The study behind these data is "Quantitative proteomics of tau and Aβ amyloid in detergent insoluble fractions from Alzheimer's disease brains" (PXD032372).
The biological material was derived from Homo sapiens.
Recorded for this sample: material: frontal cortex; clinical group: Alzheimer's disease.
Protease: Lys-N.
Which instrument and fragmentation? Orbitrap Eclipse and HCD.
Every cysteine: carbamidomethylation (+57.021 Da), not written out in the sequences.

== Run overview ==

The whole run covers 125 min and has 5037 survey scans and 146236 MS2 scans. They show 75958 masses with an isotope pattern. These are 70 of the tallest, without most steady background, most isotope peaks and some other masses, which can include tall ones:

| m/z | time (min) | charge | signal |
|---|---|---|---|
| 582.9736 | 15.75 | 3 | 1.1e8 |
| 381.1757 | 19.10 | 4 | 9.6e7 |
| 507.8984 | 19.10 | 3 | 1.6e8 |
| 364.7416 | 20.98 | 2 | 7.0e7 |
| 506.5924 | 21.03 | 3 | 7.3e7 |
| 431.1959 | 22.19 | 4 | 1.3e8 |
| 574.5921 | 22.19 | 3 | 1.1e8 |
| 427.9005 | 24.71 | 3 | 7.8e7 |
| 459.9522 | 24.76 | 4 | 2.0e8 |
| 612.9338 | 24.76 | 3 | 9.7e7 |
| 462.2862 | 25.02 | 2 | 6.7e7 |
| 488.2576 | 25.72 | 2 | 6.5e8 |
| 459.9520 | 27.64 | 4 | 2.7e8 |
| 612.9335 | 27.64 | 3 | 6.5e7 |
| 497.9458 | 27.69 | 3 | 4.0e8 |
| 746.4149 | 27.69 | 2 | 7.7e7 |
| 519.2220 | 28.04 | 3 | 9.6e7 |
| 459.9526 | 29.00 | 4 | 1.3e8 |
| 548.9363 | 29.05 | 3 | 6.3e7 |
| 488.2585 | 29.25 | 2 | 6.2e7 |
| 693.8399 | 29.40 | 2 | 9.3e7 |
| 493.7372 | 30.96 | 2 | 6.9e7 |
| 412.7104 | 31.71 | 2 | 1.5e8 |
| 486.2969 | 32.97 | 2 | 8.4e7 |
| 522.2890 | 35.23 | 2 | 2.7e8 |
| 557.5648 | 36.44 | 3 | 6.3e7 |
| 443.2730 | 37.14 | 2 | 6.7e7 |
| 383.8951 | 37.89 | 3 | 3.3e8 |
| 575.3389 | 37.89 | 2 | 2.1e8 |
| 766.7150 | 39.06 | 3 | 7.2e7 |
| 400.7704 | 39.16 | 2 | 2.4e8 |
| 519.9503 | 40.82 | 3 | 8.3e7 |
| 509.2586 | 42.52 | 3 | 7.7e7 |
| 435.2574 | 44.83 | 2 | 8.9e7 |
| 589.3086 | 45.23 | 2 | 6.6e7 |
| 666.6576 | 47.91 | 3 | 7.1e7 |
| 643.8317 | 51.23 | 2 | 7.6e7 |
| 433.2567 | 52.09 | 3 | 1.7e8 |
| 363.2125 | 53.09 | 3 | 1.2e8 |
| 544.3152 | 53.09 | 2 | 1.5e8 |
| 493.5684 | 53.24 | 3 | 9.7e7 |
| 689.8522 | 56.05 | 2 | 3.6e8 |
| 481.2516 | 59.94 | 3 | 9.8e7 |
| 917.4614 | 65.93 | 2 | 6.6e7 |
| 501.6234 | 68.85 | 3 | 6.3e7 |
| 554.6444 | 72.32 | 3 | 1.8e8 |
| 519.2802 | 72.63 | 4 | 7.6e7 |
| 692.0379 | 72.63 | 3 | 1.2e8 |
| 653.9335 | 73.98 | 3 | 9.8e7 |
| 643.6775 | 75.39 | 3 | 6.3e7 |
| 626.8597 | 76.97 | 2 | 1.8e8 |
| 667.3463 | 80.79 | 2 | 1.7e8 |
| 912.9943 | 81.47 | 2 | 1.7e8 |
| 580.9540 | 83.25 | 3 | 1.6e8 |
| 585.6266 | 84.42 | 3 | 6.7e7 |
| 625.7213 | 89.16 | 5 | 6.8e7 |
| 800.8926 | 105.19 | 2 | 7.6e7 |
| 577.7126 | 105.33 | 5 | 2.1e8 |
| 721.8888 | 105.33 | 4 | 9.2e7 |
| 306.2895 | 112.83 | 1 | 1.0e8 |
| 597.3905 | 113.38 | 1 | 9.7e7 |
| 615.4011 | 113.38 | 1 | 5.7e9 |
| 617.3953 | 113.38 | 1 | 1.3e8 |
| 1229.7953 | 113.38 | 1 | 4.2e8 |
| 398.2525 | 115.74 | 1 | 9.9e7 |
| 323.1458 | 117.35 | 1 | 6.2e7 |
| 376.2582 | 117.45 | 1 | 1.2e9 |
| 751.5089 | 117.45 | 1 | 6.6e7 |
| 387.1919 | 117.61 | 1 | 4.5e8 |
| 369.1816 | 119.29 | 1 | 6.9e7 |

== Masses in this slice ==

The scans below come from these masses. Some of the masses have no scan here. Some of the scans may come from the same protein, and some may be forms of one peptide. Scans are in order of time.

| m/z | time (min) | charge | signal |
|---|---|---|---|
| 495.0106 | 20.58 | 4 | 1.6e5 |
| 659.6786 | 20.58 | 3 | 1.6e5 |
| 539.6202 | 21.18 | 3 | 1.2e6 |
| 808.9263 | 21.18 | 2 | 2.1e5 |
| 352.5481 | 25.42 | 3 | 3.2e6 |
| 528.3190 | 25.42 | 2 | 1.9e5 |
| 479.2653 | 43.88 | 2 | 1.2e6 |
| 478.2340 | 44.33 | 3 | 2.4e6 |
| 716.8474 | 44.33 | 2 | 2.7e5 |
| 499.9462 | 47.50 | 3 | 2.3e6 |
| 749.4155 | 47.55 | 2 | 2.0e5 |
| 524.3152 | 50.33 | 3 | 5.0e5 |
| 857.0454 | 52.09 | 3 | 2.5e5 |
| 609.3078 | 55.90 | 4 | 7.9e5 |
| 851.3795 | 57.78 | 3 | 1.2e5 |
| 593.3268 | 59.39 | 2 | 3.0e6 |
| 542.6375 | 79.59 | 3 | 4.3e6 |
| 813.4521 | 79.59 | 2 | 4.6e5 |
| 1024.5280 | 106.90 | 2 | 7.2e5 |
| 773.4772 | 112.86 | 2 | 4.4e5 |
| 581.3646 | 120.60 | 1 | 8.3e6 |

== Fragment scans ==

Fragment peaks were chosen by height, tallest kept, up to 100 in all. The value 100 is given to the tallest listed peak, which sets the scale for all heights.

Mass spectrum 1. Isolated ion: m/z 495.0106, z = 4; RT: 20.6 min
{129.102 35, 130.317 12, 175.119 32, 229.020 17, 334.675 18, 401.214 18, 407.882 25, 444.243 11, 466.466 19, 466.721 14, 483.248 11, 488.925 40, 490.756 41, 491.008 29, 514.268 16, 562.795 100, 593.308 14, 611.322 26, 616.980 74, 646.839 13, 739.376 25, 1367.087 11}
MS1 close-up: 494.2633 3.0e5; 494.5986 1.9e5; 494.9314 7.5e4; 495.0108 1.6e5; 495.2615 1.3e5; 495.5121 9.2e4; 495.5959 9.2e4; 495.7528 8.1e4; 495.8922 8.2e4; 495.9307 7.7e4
Call: KAERAEAPPAGAERAAPER
Confidence in the match: 0.90
Close rivals: none in contention
Source protein: CRACD-like protein (CRACDL, Q6NV74)
Peak identities: 175.119 -> y1, 401.214 -> y3, 514.268 -> y10²⁺, 562.795 -> y11²⁺, 611.322 -> y12²⁺, 407.882 -> y12³⁺, 646.839 -> y13²⁺, 593.308 -> y17³⁺, 616.980 -> y18³⁺, 334.675 -> b6-NH3²⁺, 739.376 -> b7-NH3, 490.756 -> precursor-NH3⁴⁺, 491.008 -> precursor-NH3⁴⁺ iso1

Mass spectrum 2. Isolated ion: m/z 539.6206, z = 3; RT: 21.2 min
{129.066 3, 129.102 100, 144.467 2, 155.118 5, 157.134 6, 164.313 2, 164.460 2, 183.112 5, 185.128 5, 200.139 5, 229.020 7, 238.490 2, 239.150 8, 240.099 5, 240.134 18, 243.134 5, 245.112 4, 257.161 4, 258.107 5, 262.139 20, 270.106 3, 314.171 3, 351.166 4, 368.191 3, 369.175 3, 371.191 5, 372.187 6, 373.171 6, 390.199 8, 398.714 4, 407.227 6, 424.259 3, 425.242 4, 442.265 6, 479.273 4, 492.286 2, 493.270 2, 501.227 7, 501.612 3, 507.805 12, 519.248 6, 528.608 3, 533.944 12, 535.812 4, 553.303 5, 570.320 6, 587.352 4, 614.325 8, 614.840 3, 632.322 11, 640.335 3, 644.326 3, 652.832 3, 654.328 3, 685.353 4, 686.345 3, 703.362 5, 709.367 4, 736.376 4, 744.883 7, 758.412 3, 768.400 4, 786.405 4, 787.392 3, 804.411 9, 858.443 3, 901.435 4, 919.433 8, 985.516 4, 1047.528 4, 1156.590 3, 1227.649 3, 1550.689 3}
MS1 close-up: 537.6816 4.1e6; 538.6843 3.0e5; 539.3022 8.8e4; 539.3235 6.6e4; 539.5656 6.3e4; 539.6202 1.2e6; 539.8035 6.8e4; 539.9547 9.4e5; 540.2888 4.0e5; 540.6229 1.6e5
Call: KALEQKDTALEQKD
Confidence in the match: 0.99
Close rivals: none in contention
Source protein: Microtubule-associated protein 1A (MAP1A, P78559)
Peak identities: 262.139 -> y2, 390.199 -> y3, 519.248 -> y4, 632.322 -> y5, 703.362 -> y6, 804.411 -> y7, 919.433 -> y8, 1047.528 -> y9, 652.832 -> y11²⁺, 709.367 -> y12²⁺, 744.883 -> y13²⁺, 200.139 -> b2, 442.265 -> b4, 570.320 -> b5, 407.227 -> b7²⁺, 985.516 -> b9, 493.270 -> b9²⁺, 1227.649 -> b11, 614.325 -> b11²⁺, 245.112 -> y2-NH3, 372.187 -> y3-H2O, 373.171 -> y3-NH3, 501.227 -> y4-H2O, 685.353 -> y6-H2O, 686.345 -> y6-NH3, 786.405 -> y7-H2O, 787.392 -> y7-NH3, 901.435 -> y8-H2O, 736.376 -> y13-NH3²⁺, 183.112 -> b2-NH3, 424.259 -> b4-H2O, 425.242 -> b4-NH3, 553.303 -> b5-NH3, 398.714 -> b7-NH3²⁺, 533.944 -> precursor-NH3³⁺, 157.134 -> internal AL-CO, 185.128 -> internal AL, 240.099 -> internal EQ-H2O, 243.134 -> internal LE, 257.161 -> internal QK, 258.107 -> internal EQ, 314.171 -> internal ALE, 371.191 -> internal LEQ

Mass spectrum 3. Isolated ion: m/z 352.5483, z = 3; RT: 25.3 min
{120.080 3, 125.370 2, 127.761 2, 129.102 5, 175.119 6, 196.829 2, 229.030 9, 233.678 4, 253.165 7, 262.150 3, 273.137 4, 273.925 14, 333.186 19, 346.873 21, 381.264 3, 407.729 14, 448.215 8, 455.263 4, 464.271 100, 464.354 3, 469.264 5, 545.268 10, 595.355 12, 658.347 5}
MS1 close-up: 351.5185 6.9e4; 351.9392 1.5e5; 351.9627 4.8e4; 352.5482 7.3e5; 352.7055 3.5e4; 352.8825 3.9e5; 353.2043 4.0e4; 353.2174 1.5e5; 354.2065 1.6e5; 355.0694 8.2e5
Call: KLRLPDASR
Confidence in the match: 0.99
Close rivals: none in contention
Source protein: Microtubule-associated protein 1A (MAP1A, P78559)
Peak identities: 175.119 -> y1, 262.150 -> y2, 333.186 -> y3, 448.215 -> y4, 545.268 -> y5, 273.137 -> y5²⁺, 658.347 -> y6, 407.729 -> y7²⁺, 464.271 -> y8²⁺, 455.263 -> y8-H2O²⁺, 381.264 -> b3-NH3, 346.873 -> precursor-NH3³⁺

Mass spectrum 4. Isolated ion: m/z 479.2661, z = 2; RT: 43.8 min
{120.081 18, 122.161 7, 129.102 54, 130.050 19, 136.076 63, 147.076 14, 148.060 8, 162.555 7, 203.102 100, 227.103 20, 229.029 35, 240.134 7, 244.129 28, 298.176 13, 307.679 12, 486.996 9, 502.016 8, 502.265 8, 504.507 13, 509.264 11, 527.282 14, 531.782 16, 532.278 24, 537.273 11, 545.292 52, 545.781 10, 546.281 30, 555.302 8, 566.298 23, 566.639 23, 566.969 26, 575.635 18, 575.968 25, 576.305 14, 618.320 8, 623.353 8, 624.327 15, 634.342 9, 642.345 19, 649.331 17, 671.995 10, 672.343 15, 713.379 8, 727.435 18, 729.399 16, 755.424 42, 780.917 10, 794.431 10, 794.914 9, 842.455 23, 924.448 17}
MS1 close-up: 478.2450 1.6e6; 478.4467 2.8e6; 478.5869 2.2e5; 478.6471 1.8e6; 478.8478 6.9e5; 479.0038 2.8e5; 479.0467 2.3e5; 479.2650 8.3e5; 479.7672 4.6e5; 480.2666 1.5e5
Call: KELSSPISP
Confidence in the match: 0.99
Close rivals: none in contention
Source protein: Microtubule-associated protein 1A (MAP1A, P78559)
Peak identities: 203.102 -> y2, 545.292 -> b5, 642.345 -> b6, 755.424 -> b7, 842.455 -> b8, 298.176 -> y3-H2O, 240.134 -> b2-H2O, 527.282 -> b5-H2O, 624.327 -> b6-H2O, 727.435 -> a7

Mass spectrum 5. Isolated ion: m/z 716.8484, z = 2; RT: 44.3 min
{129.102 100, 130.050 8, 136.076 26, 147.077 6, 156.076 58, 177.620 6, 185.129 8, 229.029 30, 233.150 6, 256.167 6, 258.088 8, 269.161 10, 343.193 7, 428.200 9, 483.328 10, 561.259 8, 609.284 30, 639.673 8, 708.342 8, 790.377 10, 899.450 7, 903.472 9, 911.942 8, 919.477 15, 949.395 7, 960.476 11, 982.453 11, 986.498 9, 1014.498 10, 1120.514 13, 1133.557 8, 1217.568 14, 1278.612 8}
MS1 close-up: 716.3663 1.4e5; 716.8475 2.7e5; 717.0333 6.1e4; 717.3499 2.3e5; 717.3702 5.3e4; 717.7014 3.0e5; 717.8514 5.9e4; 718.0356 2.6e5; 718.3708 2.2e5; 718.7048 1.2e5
Call: KSPCGLTEQYLH
Confidence in the match: 0.99
Close rivals: none in contention
Source protein: Microtubule-associated protein 1A (MAP1A, P78559)
Peak identities: 156.076 -> y1, 269.161 -> y2, 790.377 -> y6, 903.472 -> y7, 960.476 -> y8, 1120.514 -> y9, 1217.568 -> y10, 609.284 -> y10²⁺, 428.200 -> b8-H2O²⁺, 708.342 -> precursor-NH3²⁺, 136.076 -> Y immonium

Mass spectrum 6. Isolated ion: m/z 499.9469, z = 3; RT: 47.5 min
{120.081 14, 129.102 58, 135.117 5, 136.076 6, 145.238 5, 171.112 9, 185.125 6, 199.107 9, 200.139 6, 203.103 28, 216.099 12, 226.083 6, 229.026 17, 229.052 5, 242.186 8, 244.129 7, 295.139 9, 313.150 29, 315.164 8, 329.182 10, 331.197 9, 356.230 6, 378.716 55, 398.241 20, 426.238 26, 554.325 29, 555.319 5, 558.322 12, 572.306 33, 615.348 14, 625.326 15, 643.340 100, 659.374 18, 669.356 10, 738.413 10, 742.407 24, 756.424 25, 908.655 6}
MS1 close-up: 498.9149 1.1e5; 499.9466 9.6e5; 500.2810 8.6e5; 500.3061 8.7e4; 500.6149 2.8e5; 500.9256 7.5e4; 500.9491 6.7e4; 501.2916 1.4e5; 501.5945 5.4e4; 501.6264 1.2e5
Call: KDLASGAVPTNLKPS
Confidence in the match: 0.99
Close rivals: none in contention
Source protein: Microtubule-associated protein 1A (MAP1A, P78559)
Peak identities: 203.103 -> y2, 331.197 -> y3, 558.322 -> y5, 659.374 -> y6, 756.424 -> y7, 378.716 -> y7²⁺, 244.129 -> b2, 572.306 -> b6, 643.340 -> b7, 742.407 -> b8, 738.413 -> y7-H2O, 625.326 -> b7-H2O, 615.348 -> a7, 171.112 -> internal AV, 199.107 -> internal PT, 216.099 -> internal TN, 242.186 -> internal LK, 295.139 -> internal PTN-H2O, 313.150 -> internal PTN, 315.164 -> internal SGAV, 329.182 -> internal TNL, 356.230 -> internal NLK, 554.325 -> internal PTNLK

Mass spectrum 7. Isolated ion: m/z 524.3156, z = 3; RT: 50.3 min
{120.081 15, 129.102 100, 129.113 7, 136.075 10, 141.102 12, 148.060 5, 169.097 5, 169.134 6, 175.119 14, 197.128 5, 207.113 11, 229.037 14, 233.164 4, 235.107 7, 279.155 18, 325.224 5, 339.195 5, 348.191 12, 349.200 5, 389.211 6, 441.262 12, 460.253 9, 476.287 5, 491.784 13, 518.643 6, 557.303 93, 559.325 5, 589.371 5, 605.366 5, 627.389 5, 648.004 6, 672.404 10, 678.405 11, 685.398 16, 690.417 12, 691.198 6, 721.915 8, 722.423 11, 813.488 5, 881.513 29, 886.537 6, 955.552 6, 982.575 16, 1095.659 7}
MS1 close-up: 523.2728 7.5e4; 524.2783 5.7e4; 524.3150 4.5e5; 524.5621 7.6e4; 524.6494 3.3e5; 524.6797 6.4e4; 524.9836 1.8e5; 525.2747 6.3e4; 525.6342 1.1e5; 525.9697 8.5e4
Call: KSFLITPVKPAVDR
Confidence in the match: 0.99
Close rivals: none in contention
Source protein: CRACD-like protein (CRACDL, Q6NV74)
Peak identities: 175.119 -> y1, 389.211 -> y3, 460.253 -> y4, 557.303 -> y5, 279.155 -> y5²⁺, 685.398 -> y6, 881.513 -> y8, 441.262 -> y8²⁺, 982.575 -> y9, 491.784 -> y9²⁺, 1095.659 -> y10, 678.405 -> y12²⁺, 721.915 -> y13²⁺, 476.287 -> b4, 589.371 -> b5, 690.417 -> b6, 886.537 -> b8, 672.404 -> b6-H2O, 518.643 -> precursor-NH3³⁺, 141.102 -> internal PA-CO, 169.097 -> internal PA, 169.134 -> internal PV-CO, 197.128 -> internal PV, 207.113 -> internal SF-CO, 235.107 -> internal SF, 325.224 -> internal PVK, 348.191 -> internal SFL, 120.081 -> F immonium, 129.113 -> R immonium, 722.423 -> y13²⁺ iso1

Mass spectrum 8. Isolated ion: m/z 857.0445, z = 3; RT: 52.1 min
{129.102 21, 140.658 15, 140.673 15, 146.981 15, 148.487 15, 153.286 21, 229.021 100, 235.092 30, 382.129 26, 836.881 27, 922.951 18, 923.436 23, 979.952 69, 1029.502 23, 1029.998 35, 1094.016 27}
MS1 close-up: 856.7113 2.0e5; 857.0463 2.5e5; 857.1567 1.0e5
Call: KGLSGERAVEEEEEETANVEM(+15.99)SE picked at isotope +1
Confidence in the match: 0.60
Close rivals: none in contention
Source protein: Microtubule-associated protein 1A (MAP1A, P78559), if the peptide is right
Peak identities: 235.092 -> y2, 382.129 -> y3, 836.881 -> b15²⁺, 979.952 -> b18²⁺, 1029.502 -> b19²⁺, 1094.016 -> b20²⁺, 1029.998 -> b19²⁺ iso1

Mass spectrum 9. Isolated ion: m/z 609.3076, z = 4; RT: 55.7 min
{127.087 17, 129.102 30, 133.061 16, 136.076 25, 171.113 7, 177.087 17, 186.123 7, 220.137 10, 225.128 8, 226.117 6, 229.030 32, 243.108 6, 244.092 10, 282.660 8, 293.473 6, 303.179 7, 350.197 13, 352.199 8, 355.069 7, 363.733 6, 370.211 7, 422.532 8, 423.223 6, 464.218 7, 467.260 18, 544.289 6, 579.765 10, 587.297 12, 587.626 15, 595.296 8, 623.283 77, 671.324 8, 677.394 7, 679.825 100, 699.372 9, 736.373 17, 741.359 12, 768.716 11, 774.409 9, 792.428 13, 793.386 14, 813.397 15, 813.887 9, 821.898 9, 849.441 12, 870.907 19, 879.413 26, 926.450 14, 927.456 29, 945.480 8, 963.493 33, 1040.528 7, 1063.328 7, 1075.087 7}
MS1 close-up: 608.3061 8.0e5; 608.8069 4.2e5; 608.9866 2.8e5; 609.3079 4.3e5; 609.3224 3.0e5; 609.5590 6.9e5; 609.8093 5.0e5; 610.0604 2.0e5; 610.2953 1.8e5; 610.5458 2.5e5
Call: KGPSPPLN(+0.98)GNILSCSPDRRSPSP
Confidence in the match: 0.99
Close rivals: none in contention
Source protein: Microtubule-associated protein 1A (MAP1A, P78559)
Peak identities: 350.197 -> y6²⁺, 579.765 -> y10²⁺, 623.283 -> y11²⁺, 679.825 -> y12²⁺, 736.373 -> y13²⁺, 793.386 -> y14²⁺, 821.898 -> y15²⁺, 879.413 -> y16²⁺, 186.123 -> b2, 370.211 -> b4, 467.260 -> b5, 282.660 -> b6²⁺, 677.394 -> b7, 792.428 -> b8, 849.441 -> b9, 963.493 -> b10, 813.397 -> y15-NH3²⁺, 870.907 -> y16-NH3²⁺, 352.199 -> b4-H2O, 225.128 -> b5-H2O²⁺, 774.409 -> b8-H2O, 945.480 -> b10-H2O, 423.223 -> internal PPLN(+0.98)

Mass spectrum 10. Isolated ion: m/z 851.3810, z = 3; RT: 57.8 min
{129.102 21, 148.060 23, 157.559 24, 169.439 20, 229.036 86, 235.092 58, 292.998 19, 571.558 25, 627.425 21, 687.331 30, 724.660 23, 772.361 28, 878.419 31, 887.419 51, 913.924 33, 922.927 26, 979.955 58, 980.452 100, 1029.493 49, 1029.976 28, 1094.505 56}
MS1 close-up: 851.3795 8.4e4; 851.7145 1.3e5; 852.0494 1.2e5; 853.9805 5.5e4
Call: KGLSGERAVEEEEEETANVEMSE
Confidence in the match: 0.90
Close rivals: none in contention
Source protein: Microtubule-associated protein 1A (MAP1A, P78559)
Peak identities: 148.060 -> y1, 235.092 -> y2, 772.361 -> b14²⁺, 887.419 -> b16²⁺, 922.927 -> b17²⁺, 979.955 -> b18²⁺, 1029.493 -> b19²⁺, 878.419 -> b16-H2O²⁺, 913.924 -> b17-H2O²⁺, 980.452 -> b18²⁺ iso1

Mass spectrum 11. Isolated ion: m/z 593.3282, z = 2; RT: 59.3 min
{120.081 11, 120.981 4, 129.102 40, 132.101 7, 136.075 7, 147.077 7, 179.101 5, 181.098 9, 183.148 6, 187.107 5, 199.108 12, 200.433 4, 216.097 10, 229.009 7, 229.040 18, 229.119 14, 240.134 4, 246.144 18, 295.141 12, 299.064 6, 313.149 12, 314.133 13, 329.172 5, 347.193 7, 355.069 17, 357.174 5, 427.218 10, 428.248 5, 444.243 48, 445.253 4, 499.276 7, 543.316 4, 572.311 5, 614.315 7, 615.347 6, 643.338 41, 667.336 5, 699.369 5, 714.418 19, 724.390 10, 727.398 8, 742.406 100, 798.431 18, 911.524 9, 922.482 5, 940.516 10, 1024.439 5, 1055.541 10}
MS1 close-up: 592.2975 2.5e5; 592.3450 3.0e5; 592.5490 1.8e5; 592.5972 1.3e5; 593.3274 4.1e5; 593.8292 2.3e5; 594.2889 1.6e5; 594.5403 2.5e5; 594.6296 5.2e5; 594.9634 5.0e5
Compared with scan 6, this peptide measures about 312.18 Da lighter. The peaks in common include scan 6's b6, b7 and b8. Shifted by that mass: that scan's y5 to 246.144 (y2 here), y6 to 347.193 (y3 here), y7 to 444.243 (y4 here).
Call: KDLASGAVPTNL
Confidence in the match: 0.99
Close rivals: none in contention
Source protein: Microtubule-associated protein 1A (MAP1A, P78559)
Peak identities: 132.101 -> y1, 246.144 -> y2, 347.193 -> y3, 444.243 -> y4, 543.316 -> y5, 428.248 -> b4, 572.311 -> b6, 643.338 -> b7, 742.406 -> b8, 940.516 -> b10, 229.119 -> y2-NH3, 427.218 -> y4-NH3, 724.390 -> b8-H2O, 615.347 -> a7, 181.098 -> internal PT-H2O, 199.108 -> internal PT, 216.097 -> internal TN, 295.141 -> internal PTN-H2O, 313.149 -> internal PTN

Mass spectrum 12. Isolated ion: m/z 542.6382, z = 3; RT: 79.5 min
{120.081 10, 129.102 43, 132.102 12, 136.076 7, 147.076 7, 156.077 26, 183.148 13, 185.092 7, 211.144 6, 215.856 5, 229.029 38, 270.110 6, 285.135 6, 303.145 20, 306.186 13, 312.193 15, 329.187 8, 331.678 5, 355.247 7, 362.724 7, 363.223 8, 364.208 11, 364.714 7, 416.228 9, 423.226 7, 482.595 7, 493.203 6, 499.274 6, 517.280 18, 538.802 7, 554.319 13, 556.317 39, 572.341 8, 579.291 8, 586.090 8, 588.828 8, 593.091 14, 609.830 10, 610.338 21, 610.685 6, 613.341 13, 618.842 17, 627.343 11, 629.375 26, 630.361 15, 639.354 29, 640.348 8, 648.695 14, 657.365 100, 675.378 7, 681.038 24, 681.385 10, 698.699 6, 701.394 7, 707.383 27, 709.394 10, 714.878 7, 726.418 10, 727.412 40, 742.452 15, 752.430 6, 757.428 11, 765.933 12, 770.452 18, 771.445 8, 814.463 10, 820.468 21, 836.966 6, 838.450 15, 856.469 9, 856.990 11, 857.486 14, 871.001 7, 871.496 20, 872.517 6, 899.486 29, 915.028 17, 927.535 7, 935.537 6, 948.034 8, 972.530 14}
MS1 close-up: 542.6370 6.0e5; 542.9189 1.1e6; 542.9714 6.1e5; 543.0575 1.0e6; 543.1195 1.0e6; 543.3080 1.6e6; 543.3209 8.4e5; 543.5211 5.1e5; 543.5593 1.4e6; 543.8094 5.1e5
Call: RVVSNTIEPLTLFH
Confidence in the match: 0.99
Close rivals: none in contention
Source protein: Microtubule-associated protein 1A (MAP1A, P78559)
Peak identities: 156.077 -> y1, 303.145 -> y2, 416.228 -> y3, 517.280 -> y4, 630.361 -> y5, 727.412 -> y6, 364.208 -> y6²⁺, 856.469 -> y7, 355.247 -> b3, 556.317 -> b5, 657.365 -> b6, 329.187 -> b6²⁺, 770.452 -> b7, 899.486 -> b8, 285.135 -> y2-H2O, 499.274 -> y4-H2O, 709.394 -> y6-H2O, 838.450 -> y7-H2O, 120.081 -> b2-NH3²⁺, 639.354 -> b6-H2O, 640.348 -> b6-NH3, 752.430 -> b7-H2O, 629.375 -> a6, 742.452 -> a7, 871.496 -> a8, 312.193 -> internal PLT, 572.341 -> internal PLTLF

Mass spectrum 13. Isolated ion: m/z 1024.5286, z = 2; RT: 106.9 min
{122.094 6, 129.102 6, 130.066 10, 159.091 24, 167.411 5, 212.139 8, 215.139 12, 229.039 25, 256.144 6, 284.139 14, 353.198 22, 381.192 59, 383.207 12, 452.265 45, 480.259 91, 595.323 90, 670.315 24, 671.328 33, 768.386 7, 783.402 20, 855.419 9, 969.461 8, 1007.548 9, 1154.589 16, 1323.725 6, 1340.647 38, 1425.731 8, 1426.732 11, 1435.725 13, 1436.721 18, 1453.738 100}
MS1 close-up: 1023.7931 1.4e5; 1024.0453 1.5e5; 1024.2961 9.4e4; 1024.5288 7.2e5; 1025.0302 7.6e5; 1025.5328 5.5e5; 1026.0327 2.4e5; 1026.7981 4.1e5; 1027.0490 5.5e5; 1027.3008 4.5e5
Call: KNEPTTPSWLADIPPWVP
Confidence in the match: 0.90
Close rivals: none in contention
Source protein: Microtubule-associated protein 1A (MAP1A, P78559)
Peak identities: 215.139 -> y2, 595.323 -> y5, 1007.548 -> y9, 671.328 -> b6, 768.386 -> b7, 855.419 -> b8, 1154.589 -> b10, 1340.647 -> b12, 1453.738 -> b13, 383.207 -> y3-H2O, 480.259 -> y4-H2O, 1435.725 -> b13-H2O, 1436.721 -> b13-NH3, 1425.731 -> a13, 256.144 -> internal PW-CO, 284.139 -> internal PW, 381.192 -> internal PPW, 670.315 -> internal PTTPSW, 159.091 -> W immonium, 1426.732 -> a13 iso1

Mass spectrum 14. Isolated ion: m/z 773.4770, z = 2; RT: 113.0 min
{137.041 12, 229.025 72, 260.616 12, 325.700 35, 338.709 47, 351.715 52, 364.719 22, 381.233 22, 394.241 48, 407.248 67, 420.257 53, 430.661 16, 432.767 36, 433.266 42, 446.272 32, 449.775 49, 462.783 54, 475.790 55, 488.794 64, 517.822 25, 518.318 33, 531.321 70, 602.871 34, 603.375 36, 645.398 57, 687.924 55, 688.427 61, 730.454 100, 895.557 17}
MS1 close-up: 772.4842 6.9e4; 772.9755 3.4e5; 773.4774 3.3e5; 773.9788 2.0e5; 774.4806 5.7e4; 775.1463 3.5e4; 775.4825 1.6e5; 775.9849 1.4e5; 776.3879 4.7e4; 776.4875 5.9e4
Call: not identified

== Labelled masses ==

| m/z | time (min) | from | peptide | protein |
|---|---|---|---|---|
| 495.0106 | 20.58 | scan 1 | KAERAEAPPAGAERAAPER | CRACDL |
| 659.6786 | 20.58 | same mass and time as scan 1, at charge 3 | KAERAEAPPAGAERAAPER | CRACDL |
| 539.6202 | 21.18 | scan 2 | KALEQKDTALEQKD | MAP1A |
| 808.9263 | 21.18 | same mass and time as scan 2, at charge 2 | KALEQKDTALEQKD | MAP1A |
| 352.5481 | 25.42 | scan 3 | KLRLPDASR | MAP1A |
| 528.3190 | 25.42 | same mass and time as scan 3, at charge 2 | KLRLPDASR | MAP1A |
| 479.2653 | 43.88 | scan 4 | KELSSPISP | MAP1A |
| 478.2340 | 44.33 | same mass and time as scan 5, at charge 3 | KSPCGLTEQYLH | MAP1A |
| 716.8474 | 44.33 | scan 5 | KSPCGLTEQYLH | MAP1A |
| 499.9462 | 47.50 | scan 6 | KDLASGAVPTNLKPS | MAP1A |
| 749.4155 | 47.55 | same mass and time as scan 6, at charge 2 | KDLASGAVPTNLKPS | MAP1A |
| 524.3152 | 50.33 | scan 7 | KSFLITPVKPAVDR | CRACDL |
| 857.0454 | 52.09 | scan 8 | KGLSGERAVEEEEEETANVEM(+15.99)SE picked at isotope +1 (uncertain) | MAP1A, if the peptide is right |
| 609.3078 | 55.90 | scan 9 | KGPSPPLN(+0.98)GNILSCSPDRRSPSP | MAP1A |
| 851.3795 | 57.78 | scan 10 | KGLSGERAVEEEEEETANVEMSE | MAP1A |
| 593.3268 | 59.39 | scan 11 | KDLASGAVPTNL | MAP1A |
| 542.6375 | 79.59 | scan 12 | RVVSNTIEPLTLFH | MAP1A |
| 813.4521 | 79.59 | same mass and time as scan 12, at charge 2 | RVVSNTIEPLTLFH | MAP1A |
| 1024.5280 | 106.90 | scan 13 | KNEPTTPSWLADIPPWVP | MAP1A |
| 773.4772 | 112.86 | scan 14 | not assigned | - |
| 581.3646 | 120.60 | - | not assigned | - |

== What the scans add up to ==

- Scans 1 and 7: 2 peptides of CRACD-like protein (CRACDL, Q6NV74). These scans cover residues 541-559 and 880-893 of its 962 residues.
- Scans 2, 3, 4, 5, 6, 9, 10, 11, 12 and 13: 10 peptides of Microtubule-associated protein 1A (MAP1A, P78559). These scans cover residues 142-150, 178-191, 297-311, 930-952, 1171-1182, 1455-1468, 1830-1847, 2015-2023 and 2071-2093 of its 2803 residues. Scan 8 may belong here too.